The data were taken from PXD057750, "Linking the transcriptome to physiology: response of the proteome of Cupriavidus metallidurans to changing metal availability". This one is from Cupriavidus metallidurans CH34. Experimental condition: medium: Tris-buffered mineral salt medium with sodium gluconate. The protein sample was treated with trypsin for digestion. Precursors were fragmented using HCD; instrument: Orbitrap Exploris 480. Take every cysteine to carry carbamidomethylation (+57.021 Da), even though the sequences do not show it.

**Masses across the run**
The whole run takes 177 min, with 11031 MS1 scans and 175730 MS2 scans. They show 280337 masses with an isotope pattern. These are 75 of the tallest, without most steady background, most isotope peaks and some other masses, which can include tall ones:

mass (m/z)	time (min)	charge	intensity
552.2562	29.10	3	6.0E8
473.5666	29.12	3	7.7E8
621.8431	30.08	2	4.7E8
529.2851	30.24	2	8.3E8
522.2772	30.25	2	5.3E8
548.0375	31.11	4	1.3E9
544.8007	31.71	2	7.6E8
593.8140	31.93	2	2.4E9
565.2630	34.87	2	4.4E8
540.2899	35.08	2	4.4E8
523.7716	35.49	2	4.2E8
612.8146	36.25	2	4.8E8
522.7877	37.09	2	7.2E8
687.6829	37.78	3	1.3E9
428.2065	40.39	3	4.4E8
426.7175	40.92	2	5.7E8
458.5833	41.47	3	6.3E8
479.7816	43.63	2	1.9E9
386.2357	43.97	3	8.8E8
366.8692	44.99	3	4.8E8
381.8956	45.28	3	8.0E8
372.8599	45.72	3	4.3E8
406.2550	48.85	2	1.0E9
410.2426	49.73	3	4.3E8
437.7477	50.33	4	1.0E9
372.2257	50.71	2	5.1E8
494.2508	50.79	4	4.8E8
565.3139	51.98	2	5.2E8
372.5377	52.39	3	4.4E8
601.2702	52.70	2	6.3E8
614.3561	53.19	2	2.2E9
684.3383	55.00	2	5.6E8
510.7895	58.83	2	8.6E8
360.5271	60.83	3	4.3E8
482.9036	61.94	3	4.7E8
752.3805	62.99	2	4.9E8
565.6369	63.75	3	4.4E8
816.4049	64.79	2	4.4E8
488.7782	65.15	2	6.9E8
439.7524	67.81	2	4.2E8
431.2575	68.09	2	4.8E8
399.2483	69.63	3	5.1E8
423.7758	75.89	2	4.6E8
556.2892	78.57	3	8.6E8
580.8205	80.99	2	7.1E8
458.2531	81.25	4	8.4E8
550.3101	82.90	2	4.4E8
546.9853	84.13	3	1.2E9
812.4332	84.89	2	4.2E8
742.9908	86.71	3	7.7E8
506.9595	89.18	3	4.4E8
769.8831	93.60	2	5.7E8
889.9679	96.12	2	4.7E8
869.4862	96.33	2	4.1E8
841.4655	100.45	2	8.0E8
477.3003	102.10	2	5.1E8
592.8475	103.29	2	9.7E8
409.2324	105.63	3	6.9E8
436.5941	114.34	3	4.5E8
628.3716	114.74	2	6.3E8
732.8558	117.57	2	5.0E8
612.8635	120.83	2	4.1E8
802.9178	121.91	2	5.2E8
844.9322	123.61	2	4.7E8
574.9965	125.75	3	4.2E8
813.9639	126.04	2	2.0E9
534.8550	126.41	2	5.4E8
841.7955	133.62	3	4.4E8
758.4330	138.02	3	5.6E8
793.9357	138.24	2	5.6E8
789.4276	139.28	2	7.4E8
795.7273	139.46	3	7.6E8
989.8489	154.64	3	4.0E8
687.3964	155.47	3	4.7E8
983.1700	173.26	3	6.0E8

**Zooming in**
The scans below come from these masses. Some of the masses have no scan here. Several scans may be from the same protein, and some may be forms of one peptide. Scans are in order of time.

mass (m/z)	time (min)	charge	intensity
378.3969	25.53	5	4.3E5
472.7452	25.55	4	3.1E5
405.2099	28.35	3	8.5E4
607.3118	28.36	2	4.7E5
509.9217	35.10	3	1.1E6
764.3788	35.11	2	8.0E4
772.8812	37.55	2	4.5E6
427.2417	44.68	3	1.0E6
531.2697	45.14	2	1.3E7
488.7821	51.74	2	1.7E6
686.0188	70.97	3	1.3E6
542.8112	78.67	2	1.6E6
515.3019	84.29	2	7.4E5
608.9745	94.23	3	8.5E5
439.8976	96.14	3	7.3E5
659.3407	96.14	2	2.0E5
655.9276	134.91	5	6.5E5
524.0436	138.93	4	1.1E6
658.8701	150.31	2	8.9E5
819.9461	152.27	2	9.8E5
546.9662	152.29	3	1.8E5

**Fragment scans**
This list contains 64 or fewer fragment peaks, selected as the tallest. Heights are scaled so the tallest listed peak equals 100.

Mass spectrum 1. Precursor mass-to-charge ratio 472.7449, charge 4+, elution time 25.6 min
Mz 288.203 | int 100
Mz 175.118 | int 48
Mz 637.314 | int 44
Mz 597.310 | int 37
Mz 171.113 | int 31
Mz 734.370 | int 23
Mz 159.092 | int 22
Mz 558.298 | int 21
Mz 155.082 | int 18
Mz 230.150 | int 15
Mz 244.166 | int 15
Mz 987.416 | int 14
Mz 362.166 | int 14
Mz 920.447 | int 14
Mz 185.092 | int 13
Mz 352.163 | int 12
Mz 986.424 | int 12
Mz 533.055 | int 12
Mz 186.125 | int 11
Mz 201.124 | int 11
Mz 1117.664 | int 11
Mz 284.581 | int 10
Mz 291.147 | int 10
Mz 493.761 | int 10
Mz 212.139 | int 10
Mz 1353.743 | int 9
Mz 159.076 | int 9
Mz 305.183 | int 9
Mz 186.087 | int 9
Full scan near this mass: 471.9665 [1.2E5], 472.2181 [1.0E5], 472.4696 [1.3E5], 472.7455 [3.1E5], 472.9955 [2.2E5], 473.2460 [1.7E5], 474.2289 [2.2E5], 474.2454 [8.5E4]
Peak labels: 175.118 [y1], 288.203 [y2], 597.310 [y5], 734.370 [y6], 920.447 [y7], 637.314 [y11(2+)], 171.113 [b2], 159.076 [internal GT], 186.087 [internal GQ], 212.139 [internal TK-18], 230.150 [internal TK], 159.092 [Imm-W]
Suggested sequence: VAGGTTKPAGQWHHGDLR
Reliability: 0.90

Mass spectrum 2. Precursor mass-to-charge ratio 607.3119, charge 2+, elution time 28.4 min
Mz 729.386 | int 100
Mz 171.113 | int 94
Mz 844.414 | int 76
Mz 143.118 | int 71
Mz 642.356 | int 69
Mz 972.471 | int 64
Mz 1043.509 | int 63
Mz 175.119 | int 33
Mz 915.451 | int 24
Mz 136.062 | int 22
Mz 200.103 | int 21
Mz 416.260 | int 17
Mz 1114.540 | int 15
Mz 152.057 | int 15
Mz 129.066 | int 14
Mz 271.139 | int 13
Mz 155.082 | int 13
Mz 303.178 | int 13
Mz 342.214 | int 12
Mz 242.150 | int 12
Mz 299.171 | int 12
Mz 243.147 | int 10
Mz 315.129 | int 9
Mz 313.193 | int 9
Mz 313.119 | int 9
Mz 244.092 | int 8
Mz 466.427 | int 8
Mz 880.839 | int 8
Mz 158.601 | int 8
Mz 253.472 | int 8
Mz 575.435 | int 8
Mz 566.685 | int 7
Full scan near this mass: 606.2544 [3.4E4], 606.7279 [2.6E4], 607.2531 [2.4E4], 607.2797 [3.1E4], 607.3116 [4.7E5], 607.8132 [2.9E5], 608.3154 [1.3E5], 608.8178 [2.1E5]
Peak labels: 175.119 [y1], 303.178 [y2], 416.260 [y3], 642.356 [y5], 729.386 [y6], 844.414 [y7], 915.451 [y8], 972.471 [y9], 1043.509 [y10], 1114.540 [y11], 171.113 [b2], 242.150 [b3], 299.171 [b4], 143.118 [a2], 129.066 [internal AG], 200.103 [internal AAG], 244.092 [internal GAD], 271.139 [internal AAGA], 315.129 [internal AGAD]
Suggested sequence: VAAGADSPEIQR
Reliability: 0.99

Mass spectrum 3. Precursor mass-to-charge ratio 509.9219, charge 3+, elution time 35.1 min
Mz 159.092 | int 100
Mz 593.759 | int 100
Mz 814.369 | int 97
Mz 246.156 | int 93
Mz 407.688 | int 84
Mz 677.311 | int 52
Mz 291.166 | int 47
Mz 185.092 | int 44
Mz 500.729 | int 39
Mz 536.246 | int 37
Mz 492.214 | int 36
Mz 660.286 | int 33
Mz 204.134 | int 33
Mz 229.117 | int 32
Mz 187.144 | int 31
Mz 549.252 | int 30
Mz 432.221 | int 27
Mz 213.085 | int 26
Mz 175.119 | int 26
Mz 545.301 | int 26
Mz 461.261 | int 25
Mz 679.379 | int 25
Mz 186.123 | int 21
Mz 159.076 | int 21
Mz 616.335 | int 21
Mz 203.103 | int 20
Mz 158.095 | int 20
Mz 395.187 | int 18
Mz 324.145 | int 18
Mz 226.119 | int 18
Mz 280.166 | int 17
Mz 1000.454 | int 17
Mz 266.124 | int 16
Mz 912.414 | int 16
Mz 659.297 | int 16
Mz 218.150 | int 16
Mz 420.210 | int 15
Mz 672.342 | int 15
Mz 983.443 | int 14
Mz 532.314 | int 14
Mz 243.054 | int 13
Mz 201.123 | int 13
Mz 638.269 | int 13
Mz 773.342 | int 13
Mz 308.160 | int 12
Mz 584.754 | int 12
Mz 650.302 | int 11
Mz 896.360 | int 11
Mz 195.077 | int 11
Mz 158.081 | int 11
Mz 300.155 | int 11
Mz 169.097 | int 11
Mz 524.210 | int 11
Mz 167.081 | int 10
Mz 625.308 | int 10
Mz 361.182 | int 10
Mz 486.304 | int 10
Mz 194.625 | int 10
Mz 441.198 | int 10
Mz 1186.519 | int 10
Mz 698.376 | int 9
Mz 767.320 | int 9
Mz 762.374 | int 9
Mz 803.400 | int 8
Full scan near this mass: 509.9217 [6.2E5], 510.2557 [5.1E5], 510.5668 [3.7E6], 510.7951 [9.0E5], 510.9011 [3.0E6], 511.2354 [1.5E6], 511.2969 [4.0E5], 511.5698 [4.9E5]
Peak labels: 175.119 [y1], 246.156 [y2], 361.182 [y3], 432.221 [y4], 545.301 [y5], 616.335 [y6], 625.308 [b6], 912.414 [b9], 983.443 [b10], 677.311 [b14(2+)], 1000.454 [y10-18], 500.729 [y10-18(2+)], 158.095 [a2], 300.155 [internal LAD]
Suggested sequence: NAARPDASEALADAR
Reliability: 0.99
Probably co-isolated: ETIDAWHQEESGK, charge 3, m/z 510.57; its peaks: 204.134 [y2], 291.166 [y3], 420.210 [y4], 549.252 [y5], 814.369 [y7]

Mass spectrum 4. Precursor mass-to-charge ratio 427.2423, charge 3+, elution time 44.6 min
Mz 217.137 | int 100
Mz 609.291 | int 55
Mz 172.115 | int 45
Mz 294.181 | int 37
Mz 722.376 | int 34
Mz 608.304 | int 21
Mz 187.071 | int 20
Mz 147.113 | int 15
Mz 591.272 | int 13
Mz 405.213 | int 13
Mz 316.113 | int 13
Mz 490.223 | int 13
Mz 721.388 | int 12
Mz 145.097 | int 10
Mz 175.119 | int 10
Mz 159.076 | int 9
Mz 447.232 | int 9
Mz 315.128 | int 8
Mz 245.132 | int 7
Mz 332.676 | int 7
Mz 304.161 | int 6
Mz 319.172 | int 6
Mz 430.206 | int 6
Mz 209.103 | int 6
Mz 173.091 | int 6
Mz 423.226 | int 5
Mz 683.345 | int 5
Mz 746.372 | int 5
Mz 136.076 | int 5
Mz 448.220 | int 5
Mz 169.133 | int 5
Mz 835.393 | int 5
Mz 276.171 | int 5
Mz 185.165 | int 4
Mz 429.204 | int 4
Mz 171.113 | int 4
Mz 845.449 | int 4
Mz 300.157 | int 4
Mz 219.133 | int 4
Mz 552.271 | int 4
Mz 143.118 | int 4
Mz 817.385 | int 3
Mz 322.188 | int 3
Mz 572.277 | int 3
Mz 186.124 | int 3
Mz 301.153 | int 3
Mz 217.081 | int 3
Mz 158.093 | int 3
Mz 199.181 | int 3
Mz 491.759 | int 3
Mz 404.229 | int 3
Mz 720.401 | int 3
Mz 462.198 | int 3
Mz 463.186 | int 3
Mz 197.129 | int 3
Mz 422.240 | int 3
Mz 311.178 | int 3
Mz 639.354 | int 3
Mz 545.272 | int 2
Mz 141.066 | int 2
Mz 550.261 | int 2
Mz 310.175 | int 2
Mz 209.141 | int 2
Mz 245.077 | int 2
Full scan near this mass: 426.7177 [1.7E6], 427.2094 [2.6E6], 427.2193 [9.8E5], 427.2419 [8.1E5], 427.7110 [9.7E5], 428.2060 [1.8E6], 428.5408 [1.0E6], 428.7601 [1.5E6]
Peak labels: 175.119 [y1], 319.172 [y3], 447.232 [y4], 746.372 [y7], 845.449 [y8], 423.226 [y8(2+)], 491.759 [y9(2+)], 720.401 [b7], 158.093 [y1-17], 430.206 [y4-17], 199.181 [a2]
Suggested sequence: ILAHVDALQSGR
Reliability: 0.90
Probably co-isolated: FGKDPFTGEER, charge 3, m/z 428.21; its peaks: 304.161 [y2], 448.220 [b4], 490.223 [y4], 545.272 [b5], 591.272 [y5], 835.393 [y7]

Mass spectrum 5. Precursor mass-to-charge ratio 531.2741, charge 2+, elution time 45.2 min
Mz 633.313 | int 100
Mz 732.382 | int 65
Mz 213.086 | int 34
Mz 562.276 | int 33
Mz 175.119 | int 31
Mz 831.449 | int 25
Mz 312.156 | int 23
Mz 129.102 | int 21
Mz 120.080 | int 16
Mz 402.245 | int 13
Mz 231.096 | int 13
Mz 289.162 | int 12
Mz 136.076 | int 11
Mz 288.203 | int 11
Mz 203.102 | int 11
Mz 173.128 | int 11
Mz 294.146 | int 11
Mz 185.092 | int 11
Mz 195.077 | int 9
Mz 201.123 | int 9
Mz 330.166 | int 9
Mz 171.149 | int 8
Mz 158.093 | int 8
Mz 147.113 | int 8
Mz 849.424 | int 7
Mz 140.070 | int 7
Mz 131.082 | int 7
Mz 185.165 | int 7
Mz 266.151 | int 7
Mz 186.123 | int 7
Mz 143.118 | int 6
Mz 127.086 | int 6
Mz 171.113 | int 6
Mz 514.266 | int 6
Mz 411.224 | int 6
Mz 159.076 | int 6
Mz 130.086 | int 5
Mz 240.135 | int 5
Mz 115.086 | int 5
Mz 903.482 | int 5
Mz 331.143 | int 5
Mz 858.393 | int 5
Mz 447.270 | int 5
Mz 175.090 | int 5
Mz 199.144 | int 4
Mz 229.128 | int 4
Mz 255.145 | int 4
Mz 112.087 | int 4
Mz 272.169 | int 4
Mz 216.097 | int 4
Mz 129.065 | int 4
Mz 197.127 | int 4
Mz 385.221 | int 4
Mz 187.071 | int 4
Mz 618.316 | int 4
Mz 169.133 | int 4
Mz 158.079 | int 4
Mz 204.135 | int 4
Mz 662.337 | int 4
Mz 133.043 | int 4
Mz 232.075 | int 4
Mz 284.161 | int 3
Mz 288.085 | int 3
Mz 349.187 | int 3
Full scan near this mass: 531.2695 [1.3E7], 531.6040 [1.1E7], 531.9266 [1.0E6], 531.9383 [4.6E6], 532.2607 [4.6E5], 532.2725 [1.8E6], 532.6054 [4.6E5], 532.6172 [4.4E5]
Peak labels: 175.119 [y1], 289.162 [y3], 402.245 [y4], 562.276 [y5], 633.313 [y6], 732.382 [y7], 831.449 [y8], 231.096 [b2], 330.166 [b3], 158.093 [y1-17], 385.221 [y4-17], 213.086 [b2-18], 312.156 [b3-18], 411.224 [b4-18], 203.102 [a2], 143.118 [internal VA-28], 171.113 [internal VA], 171.149 [internal VV-28], 173.128 [internal TV-28], 199.144 [internal VV], 201.123 [internal TV], 232.075 [internal AC], 331.143 [internal VAC], 112.087 [Imm-R-17], 133.043 [Imm-C(cam)]
Suggested sequence: ETVVACLGGR
Reliability: 0.99

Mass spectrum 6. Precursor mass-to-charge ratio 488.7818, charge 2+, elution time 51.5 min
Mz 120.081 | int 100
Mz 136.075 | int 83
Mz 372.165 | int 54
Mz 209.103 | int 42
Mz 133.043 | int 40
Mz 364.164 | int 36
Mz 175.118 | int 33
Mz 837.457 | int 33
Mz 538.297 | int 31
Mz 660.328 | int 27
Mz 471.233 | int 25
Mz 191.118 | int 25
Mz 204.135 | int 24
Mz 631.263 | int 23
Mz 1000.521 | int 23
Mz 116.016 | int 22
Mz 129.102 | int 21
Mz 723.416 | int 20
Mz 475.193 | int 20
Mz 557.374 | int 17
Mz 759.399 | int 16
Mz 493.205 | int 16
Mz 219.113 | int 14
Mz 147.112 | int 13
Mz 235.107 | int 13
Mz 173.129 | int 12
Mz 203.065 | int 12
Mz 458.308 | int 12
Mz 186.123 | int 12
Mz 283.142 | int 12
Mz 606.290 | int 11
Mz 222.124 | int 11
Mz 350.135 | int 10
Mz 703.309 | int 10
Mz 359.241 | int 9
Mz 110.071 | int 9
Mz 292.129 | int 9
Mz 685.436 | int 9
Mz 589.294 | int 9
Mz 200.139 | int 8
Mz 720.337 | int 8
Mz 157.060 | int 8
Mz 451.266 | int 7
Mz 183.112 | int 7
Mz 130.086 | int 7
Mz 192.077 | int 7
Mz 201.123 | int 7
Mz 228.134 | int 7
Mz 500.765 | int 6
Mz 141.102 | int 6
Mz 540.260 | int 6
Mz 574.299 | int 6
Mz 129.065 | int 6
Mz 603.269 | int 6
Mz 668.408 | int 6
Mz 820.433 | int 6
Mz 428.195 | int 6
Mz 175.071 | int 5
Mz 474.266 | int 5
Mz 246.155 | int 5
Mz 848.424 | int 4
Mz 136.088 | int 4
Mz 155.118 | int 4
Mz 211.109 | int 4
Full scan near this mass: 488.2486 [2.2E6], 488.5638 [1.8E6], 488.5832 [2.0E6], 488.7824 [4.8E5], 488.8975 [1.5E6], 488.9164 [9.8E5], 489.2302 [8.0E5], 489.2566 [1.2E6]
Peak labels: 175.118 [y1], 246.155 [y2], 359.241 [y3], 458.308 [y4], 557.374 [y5], 685.436 [y6], 129.065 [b2], 292.129 [b3], 668.408 [y6-17], 136.075 [Imm-Y]
Suggested sequence: AGYQVVLAR
Reliability: 0.99
Probably co-isolated: AHYVCLNIECGK, charge 3, m/z 488.56; its peaks: 147.112 [y1], 204.135 [y2], 209.103 [b2], 364.164 [y3], 372.165 [b3], 471.233 [b4], 493.205 [y4], 606.290 [y5], 631.263 [b5], 720.337 [y6]

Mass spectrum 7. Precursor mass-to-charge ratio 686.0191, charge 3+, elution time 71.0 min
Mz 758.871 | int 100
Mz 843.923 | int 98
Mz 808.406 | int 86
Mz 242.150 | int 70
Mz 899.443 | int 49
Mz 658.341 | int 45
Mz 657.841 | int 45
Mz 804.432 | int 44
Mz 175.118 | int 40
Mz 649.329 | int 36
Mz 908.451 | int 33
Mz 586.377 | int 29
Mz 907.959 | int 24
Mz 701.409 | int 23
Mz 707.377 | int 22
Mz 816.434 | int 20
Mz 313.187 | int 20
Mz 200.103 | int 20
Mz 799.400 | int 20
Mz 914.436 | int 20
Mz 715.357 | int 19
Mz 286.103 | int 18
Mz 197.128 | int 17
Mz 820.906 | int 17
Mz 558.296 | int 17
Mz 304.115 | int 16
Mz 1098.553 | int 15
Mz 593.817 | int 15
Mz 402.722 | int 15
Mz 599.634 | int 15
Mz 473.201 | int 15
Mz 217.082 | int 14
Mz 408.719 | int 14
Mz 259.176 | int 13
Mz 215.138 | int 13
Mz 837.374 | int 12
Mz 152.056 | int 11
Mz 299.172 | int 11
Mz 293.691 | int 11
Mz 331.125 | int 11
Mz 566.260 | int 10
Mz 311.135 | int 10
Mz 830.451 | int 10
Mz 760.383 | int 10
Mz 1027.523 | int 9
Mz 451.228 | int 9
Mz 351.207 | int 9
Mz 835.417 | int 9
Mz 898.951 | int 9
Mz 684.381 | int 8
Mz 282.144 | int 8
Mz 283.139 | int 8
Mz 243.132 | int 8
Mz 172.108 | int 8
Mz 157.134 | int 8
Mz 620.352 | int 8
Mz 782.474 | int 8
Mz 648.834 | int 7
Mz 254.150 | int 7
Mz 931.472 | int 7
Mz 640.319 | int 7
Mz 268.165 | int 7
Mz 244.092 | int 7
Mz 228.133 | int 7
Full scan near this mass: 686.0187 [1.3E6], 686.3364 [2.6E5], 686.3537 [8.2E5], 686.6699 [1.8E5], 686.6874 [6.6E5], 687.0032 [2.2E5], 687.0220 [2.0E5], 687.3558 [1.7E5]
Peak labels: 175.118 [y1], 586.377 [y5], 293.691 [y5(2+)], 701.409 [y6], 351.207 [y6(2+)], 816.434 [y7], 408.719 [y7(2+)], 931.472 [y8], 558.296 [y10(2+)], 593.817 [y11(2+)], 657.841 [y12(2+)], 715.357 [y13(2+)], 758.871 [y14(2+)], 808.406 [y15(2+)], 843.923 [y16(2+)], 907.959 [y17(2+)], 242.150 [b3], 684.381 [y6-17], 799.400 [y7-17], 914.436 [y8-17], 1027.523 [y9-17], 1098.553 [y10-17], 648.834 [y12-18(2+)], 649.329 [y12-17(2+)], 835.417 [y16-17(2+)], 898.951 [y17-18(2+)], 899.443 [y17-17(2+)], 172.108 [internal QA-28], 200.103 [internal QA], 244.092 [internal DQ], 299.172 [internal QAV], 313.187 [internal ALQ], 331.125 [internal SDQ], 658.341 [y12(2+) M+1]
Suggested sequence: GALQAVSDQAAIDDDAALRR
Reliability: 0.99

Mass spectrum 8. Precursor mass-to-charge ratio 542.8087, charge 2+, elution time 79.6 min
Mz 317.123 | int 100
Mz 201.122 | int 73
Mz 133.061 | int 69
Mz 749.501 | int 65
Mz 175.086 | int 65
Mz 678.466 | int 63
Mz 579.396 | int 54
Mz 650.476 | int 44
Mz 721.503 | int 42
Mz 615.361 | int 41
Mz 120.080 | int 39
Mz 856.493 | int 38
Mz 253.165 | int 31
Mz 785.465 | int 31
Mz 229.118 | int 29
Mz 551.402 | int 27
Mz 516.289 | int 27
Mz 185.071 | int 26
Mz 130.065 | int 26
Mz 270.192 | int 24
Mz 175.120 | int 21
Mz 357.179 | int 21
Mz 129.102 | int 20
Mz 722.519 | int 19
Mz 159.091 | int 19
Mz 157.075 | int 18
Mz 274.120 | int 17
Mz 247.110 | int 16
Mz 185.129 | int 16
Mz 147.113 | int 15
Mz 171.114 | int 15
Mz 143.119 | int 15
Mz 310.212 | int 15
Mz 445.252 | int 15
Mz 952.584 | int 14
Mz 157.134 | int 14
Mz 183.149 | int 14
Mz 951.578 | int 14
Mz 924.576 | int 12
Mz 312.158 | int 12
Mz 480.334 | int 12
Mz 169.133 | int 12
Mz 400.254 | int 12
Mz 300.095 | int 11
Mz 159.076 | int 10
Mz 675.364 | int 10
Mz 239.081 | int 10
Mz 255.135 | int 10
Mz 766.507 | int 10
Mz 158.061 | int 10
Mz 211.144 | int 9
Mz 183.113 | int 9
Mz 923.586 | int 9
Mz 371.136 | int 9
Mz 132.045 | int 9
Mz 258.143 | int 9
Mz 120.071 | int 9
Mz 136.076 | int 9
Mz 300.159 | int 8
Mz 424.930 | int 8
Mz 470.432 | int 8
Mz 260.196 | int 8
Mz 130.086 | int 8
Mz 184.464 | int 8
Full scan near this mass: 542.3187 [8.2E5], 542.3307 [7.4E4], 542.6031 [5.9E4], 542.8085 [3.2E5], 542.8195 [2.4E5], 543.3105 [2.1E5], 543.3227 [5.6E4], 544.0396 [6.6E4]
Peak labels: 175.120 [y1], 445.252 [y4], 516.289 [y5], 615.361 [y6], 785.465 [y8], 856.493 [y9], 229.118 [b2], 300.159 [b3], 357.179 [b4], 201.122 [a2]
Suggested sequence: DIAGLVAAAQR
Reliability: 0.99

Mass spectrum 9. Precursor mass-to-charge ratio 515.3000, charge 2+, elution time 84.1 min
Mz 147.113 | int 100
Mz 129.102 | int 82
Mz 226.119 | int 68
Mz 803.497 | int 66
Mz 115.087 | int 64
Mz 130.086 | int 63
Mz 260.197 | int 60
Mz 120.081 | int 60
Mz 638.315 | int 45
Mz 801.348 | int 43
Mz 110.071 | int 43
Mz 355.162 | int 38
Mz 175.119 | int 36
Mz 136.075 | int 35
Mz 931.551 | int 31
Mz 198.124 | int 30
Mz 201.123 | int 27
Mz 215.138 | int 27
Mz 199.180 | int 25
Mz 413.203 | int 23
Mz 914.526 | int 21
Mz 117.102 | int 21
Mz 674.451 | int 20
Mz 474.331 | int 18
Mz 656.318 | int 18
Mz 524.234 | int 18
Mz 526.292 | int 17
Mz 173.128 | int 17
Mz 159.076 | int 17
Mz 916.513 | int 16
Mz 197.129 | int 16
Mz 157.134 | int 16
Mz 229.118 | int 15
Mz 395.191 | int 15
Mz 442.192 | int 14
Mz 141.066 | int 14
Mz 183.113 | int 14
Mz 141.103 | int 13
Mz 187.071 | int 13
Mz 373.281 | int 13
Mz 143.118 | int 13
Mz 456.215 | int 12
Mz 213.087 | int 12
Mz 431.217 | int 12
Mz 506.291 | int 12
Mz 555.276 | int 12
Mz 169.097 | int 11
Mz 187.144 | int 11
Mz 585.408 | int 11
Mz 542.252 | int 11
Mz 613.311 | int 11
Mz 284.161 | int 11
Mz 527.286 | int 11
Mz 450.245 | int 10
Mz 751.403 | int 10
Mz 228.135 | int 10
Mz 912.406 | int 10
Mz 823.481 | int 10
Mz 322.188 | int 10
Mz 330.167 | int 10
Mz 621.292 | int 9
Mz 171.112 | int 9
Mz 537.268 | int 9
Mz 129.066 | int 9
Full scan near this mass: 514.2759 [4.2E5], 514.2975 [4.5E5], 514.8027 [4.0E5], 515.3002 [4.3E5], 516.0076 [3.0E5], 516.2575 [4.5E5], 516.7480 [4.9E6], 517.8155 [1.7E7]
Peak labels: 175.119 [y1], 585.408 [y5], 916.513 [y8], 229.118 [b2], 450.245 [y8-17(2+)], 201.123 [a2], 506.291 [prec-18(2+)]
Suggested sequence: LDSELLALR
Reliability: 0.50

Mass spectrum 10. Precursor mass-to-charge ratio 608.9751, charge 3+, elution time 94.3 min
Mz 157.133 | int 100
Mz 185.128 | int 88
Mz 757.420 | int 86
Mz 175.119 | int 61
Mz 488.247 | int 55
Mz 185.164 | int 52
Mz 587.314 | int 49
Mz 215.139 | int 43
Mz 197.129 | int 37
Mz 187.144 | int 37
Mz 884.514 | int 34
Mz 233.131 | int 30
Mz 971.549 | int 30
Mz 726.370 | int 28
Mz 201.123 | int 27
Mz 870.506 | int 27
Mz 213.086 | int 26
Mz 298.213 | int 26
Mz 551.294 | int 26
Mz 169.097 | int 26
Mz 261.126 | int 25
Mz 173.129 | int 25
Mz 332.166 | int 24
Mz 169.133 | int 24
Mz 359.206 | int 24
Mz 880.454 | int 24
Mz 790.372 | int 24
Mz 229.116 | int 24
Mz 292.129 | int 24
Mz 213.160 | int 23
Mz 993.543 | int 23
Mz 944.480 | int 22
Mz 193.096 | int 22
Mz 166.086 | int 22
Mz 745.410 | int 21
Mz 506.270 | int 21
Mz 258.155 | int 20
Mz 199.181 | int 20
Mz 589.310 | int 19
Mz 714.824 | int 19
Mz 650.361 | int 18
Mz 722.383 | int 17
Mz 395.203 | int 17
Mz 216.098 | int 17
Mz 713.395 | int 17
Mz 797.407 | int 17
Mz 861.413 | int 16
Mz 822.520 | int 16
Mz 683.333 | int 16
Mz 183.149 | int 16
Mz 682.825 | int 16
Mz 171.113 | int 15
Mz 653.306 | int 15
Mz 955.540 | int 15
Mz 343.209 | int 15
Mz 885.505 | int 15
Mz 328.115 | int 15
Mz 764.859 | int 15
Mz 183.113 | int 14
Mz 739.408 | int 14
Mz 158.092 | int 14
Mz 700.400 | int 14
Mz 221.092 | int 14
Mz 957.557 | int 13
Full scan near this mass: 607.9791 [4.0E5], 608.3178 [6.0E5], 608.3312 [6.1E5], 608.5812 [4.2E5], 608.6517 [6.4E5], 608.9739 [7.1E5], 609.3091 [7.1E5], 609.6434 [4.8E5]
Peak labels: 175.119 [y1], 343.209 [y3], 506.270 [y4], 653.306 [y5], 790.372 [y6], 861.413 [y7], 714.824 [y12(2+)], 185.128 [b2], 298.213 [b3], 158.092 [y1-17], 589.310 [y5-64], 726.370 [y6-64], 797.407 [y7-64], 944.480 [y8-64], 682.825 [y12-64(2+)], 157.133 [a2], 292.129 [internal GYA], 683.333 [y12-64(2+) M+1]
Suggested sequence: ALLVGYAEFAHM[+15.9949]YPAR
Reliability: 0.99

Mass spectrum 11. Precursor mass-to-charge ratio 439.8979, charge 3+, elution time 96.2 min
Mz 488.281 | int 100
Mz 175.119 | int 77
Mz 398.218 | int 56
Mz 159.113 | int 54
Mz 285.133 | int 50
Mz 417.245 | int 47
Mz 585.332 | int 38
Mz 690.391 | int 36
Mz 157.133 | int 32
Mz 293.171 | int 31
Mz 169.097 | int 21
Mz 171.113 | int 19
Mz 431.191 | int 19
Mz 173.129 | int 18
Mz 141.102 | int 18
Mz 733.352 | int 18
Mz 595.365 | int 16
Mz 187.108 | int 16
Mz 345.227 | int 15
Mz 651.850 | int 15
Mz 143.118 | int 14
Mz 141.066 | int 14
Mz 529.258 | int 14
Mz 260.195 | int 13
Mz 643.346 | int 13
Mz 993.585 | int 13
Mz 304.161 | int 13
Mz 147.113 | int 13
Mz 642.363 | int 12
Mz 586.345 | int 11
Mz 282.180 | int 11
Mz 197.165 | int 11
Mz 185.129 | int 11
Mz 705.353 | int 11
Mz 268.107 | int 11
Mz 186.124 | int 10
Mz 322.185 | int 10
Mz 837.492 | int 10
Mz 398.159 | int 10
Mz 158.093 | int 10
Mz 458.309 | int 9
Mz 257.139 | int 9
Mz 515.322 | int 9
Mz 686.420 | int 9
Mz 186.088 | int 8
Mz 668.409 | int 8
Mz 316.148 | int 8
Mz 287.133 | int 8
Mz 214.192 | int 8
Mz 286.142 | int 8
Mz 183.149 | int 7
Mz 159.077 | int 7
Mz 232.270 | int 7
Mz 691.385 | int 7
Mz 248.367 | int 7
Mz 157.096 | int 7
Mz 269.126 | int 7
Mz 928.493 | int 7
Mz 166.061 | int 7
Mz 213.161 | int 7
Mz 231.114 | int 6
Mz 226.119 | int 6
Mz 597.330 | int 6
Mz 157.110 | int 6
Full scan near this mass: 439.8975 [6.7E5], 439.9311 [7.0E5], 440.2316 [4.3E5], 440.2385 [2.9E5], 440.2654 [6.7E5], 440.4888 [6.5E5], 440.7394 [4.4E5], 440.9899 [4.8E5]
Peak labels: 175.119 [y1], 304.161 [y2], 417.245 [y3], 488.281 [y4], 585.332 [y5], 293.171 [y5(2+)], 285.133 [b2], 398.218 [b3], 529.258 [b4], 733.352 [b6], 157.110 [y1-18], 158.093 [y1-17], 287.133 [y2-17], 257.139 [a2], 705.353 [a6], 141.102 [internal PA-28], 157.133 [internal AI-28], 169.097 [internal PA], 185.129 [internal AI], 226.119 [internal GPA], 282.180 [internal PAI]
Suggested sequence: FHLMFGPAIER
Reliability: 0.99

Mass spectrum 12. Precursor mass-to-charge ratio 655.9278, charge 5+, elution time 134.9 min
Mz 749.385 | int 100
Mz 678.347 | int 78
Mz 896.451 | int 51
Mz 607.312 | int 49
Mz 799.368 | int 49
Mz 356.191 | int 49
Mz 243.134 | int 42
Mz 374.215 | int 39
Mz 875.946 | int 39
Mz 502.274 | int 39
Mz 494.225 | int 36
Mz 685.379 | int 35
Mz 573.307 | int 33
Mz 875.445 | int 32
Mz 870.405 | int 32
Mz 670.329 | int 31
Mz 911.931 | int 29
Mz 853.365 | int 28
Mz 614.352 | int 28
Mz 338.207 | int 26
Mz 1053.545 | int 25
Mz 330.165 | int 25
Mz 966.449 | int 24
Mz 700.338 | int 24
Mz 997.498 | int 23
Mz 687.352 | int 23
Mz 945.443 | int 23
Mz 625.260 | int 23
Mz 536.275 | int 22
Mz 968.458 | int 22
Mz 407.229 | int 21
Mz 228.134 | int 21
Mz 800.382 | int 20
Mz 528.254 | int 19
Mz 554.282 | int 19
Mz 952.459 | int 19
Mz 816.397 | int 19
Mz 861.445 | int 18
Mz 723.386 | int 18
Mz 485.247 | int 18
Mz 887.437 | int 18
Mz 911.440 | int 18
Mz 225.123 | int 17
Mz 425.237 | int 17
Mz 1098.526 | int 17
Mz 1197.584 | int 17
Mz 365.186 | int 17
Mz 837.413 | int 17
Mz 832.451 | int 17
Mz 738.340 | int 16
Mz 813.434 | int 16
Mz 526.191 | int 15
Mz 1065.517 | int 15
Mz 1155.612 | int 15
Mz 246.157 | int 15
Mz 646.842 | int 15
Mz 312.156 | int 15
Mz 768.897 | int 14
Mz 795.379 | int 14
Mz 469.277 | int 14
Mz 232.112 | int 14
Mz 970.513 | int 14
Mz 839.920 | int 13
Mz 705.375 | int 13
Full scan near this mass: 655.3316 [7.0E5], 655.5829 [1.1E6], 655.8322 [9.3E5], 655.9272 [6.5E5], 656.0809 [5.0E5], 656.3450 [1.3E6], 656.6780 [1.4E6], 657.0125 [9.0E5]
Peak labels: 528.254 [y4], 700.338 [y6], 813.434 [y7], 1155.612 [y11], 646.842 [y12(2+)], 861.445 [y16(2+)], 870.405 [b15(2+)], 896.451 [y8-18], 945.443 [b9-18], 911.931 [b16-18(2+)]
Suggested sequence: EPGALTHEQLAFCVWTAAHGLATLTATHDR isolated at M+1
Reliability: 0.60

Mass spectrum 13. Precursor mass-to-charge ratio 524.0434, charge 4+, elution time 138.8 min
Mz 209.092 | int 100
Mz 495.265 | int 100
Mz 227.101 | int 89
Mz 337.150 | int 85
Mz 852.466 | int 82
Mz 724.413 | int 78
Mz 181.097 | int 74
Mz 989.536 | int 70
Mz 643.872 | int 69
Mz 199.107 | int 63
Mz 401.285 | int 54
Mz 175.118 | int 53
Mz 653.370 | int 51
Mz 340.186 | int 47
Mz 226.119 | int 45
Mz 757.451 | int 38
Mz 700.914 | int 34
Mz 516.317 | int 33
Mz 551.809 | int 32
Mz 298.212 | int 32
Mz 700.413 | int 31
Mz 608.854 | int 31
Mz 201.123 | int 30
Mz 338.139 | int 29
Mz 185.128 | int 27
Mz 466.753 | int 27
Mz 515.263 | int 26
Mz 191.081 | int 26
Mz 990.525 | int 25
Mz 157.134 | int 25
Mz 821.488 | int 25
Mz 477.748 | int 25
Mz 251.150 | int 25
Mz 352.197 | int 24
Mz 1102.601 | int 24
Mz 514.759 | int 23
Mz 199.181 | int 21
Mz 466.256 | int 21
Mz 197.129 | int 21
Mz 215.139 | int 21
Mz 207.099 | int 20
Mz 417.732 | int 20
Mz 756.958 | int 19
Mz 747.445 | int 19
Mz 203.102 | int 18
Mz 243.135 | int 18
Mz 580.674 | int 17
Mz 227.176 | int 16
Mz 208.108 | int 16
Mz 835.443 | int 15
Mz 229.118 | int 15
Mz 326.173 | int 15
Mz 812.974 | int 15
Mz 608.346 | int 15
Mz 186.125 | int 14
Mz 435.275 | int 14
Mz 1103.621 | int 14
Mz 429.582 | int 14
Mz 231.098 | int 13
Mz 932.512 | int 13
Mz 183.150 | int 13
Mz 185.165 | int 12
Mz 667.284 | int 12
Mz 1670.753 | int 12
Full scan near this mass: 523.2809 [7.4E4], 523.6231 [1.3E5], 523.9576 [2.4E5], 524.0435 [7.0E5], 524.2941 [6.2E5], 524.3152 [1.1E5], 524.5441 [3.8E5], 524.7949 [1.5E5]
Peak labels: 175.118 [y1], 401.285 [y3], 516.317 [y4], 653.370 [y5], 724.413 [y6], 852.466 [y7], 989.536 [y8], 495.265 [y8(2+)], 1102.601 [y9], 551.809 [y9(2+)], 608.346 [y10(2+)], 643.872 [y11(2+)], 429.582 [y11(3+)], 700.413 [y12(2+)], 756.958 [y13(2+)], 821.488 [y14(2+)], 227.101 [b2], 835.443 [y7-17], 417.732 [y7-18(2+)], 812.974 [y14-17(2+)], 209.092 [b2-18], 337.150 [b3-18], 338.139 [b3-17], 199.107 [a2], 157.134 [internal LA-28], 185.128 [internal LA], 199.181 [internal LL-28], 201.123 [internal DL-28], 215.139 [internal EL-28], 226.119 [internal PQ], 227.176 [internal LL], 229.118 [internal DL], 243.135 [internal EL], 251.150 [internal LH], 298.212 [internal LLA], 340.186 [internal PEL], 700.914 [y12(2+) M+1]
Suggested sequence: EPQPELLALLHQAHDLLR
Reliability: 0.99

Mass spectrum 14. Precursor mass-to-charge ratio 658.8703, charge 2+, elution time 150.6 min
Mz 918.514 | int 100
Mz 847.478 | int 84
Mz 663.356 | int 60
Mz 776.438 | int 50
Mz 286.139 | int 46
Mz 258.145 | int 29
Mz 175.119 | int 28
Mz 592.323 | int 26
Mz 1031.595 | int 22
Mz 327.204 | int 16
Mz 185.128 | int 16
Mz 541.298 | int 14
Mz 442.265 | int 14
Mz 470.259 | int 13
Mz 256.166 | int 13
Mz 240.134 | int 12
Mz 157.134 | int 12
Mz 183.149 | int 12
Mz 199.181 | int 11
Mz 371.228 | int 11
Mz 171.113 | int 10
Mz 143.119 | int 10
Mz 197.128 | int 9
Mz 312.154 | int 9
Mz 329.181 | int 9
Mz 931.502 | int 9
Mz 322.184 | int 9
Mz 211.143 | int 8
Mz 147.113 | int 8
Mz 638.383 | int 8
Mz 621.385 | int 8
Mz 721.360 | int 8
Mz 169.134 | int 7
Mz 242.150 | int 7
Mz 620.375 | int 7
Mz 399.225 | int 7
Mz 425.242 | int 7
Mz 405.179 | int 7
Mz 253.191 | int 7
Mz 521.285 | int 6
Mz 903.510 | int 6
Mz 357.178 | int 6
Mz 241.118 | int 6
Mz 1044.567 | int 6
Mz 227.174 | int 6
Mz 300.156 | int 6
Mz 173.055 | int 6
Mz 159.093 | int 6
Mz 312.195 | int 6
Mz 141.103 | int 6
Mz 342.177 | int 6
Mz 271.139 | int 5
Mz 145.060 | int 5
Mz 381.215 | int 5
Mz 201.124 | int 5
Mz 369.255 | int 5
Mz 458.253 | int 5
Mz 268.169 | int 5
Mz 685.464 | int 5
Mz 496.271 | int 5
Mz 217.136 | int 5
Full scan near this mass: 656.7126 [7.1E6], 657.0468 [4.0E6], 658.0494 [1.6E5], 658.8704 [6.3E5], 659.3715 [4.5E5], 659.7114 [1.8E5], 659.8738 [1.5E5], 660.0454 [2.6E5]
Peak labels: 175.119 [y1], 322.184 [y2], 521.285 [y4], 592.323 [y5], 663.356 [y6], 776.438 [y7], 847.478 [y8], 918.514 [y9], 1031.595 [y10], 173.055 [b2], 286.139 [b3], 399.225 [b4], 470.259 [b5], 541.298 [b6], 381.215 [b4-18], 145.060 [a2], 258.145 [a3], 371.228 [a4], 442.265 [a5], 143.119 [internal GL-28], 157.134 [internal LA-28], 171.113 [internal GL], 185.128 [internal LA], 199.181 [internal LL-28], 227.174 [internal LL], 256.166 [internal LAA], 271.139 [internal AAQ], 327.204 [internal AAIA], 342.177 [internal AAQA]
Suggested sequence: N[+0.9840]GLLAAIAAQAFR
Reliability: 0.98

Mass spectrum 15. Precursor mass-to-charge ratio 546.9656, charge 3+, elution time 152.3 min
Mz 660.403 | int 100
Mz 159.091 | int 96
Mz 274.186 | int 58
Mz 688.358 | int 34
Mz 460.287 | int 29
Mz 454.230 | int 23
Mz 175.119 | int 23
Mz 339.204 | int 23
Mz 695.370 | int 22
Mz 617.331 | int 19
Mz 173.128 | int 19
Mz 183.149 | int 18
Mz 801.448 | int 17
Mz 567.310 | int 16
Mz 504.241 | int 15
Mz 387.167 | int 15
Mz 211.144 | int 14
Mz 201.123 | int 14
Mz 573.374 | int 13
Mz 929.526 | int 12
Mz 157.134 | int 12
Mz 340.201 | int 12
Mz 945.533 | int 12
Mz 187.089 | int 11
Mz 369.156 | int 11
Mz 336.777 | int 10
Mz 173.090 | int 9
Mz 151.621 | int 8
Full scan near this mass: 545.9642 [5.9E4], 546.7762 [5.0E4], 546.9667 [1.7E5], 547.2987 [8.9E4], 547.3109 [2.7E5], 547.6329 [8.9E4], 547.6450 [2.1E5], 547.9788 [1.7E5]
Peak labels: 175.119 [y1], 274.186 [y2], 504.241 [y4], 617.331 [y5], 688.358 [y6], 801.448 [y7], 387.167 [b3], 369.156 [b3-18], 173.090 [a2], 183.149 [internal LP-28], 211.144 [internal LP], 339.204 [internal PLQ], 159.091 [Imm-W]
Suggested sequence: EAWLPLQLALDDVR
Reliability: 0.99
Probably co-isolated: NPELLQWVSLATLR, charge 3, m/z 547.31; its peaks: 454.230 [b4], 460.287 [y4], 567.310 [b5], 573.374 [y5], 660.403 [y6], 695.370 [b6]

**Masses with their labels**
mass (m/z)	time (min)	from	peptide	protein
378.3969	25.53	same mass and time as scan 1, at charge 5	VAGGTTKPAGQWHHGDLR	Transcriptional regulator, TetR family (Q1LBH4)
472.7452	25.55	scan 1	VAGGTTKPAGQWHHGDLR	Transcriptional regulator, TetR family (Q1LBH4)
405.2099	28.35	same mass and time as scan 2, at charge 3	VAAGADSPEIQR	pilL2
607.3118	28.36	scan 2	VAAGADSPEIQR	pilL2
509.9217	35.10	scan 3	NAARPDASEALADAR	pilL2
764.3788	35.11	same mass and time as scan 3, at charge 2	NAARPDASEALADAR	pilL2
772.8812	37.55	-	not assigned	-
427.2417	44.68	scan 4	ILAHVDALQSGR	pilL2
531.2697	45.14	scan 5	ETVVACLGGR	Transcriptional regulator, TetR family (Q1LBH4)
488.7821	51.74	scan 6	AGYQVVLAR	pilL2
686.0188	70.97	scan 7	GALQAVSDQAAIDDDAALRR	pilL2
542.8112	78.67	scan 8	DIAGLVAAAQR	pilL2
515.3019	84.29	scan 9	LDSELLALR (only a guess)	pilL2, if the peptide is right
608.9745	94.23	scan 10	ALLVGYAEFAHM[+15.9949]YPAR	Transcriptional regulator, TetR family (Q1LBH4)
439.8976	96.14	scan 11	FHLMFGPAIER	Transcriptional regulator, TetR family (Q1LBH4)
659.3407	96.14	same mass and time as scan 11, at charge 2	FHLMFGPAIER	Transcriptional regulator, TetR family (Q1LBH4)
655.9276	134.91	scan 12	EPGALTHEQLAFCVWTAAHGLATLTATHDR isolated at M+1 (uncertain)	Transcriptional regulator, TetR family (Q1LBH4), if the peptide is right
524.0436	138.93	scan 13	EPQPELLALLHQAHDLLR	pilL2
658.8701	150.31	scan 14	N[+0.9840]GLLAAIAAQAFR	Transcriptional regulator, TetR family (Q1LBH4)
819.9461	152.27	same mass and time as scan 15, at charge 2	EAWLPLQLALDDVR	pilL2
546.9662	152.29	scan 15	EAWLPLQLALDDVR	pilL2

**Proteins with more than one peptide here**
- Scans 1, 5, 10, 11 and 14: 5 peptides of Transcriptional regulator, TetR family (Rmet_5643, Q1LBH4). These scans cover residues 19-36, 79-91, 115-141 and 161-170 of its 232 residues. Scan 12 may belong here too.
- Scans 2, 3, 4, 6, 7, 8, 13 and 15: 8 peptides of Chemotaxis protein CheA (pilL2, Q1LQL7). These scans cover residues 231-244, 528-542, 658-669, 672-691, 825-842, 857-867, 1278-1289 and 1876-1884 of its 1989 residues. Scan 9 may belong here too.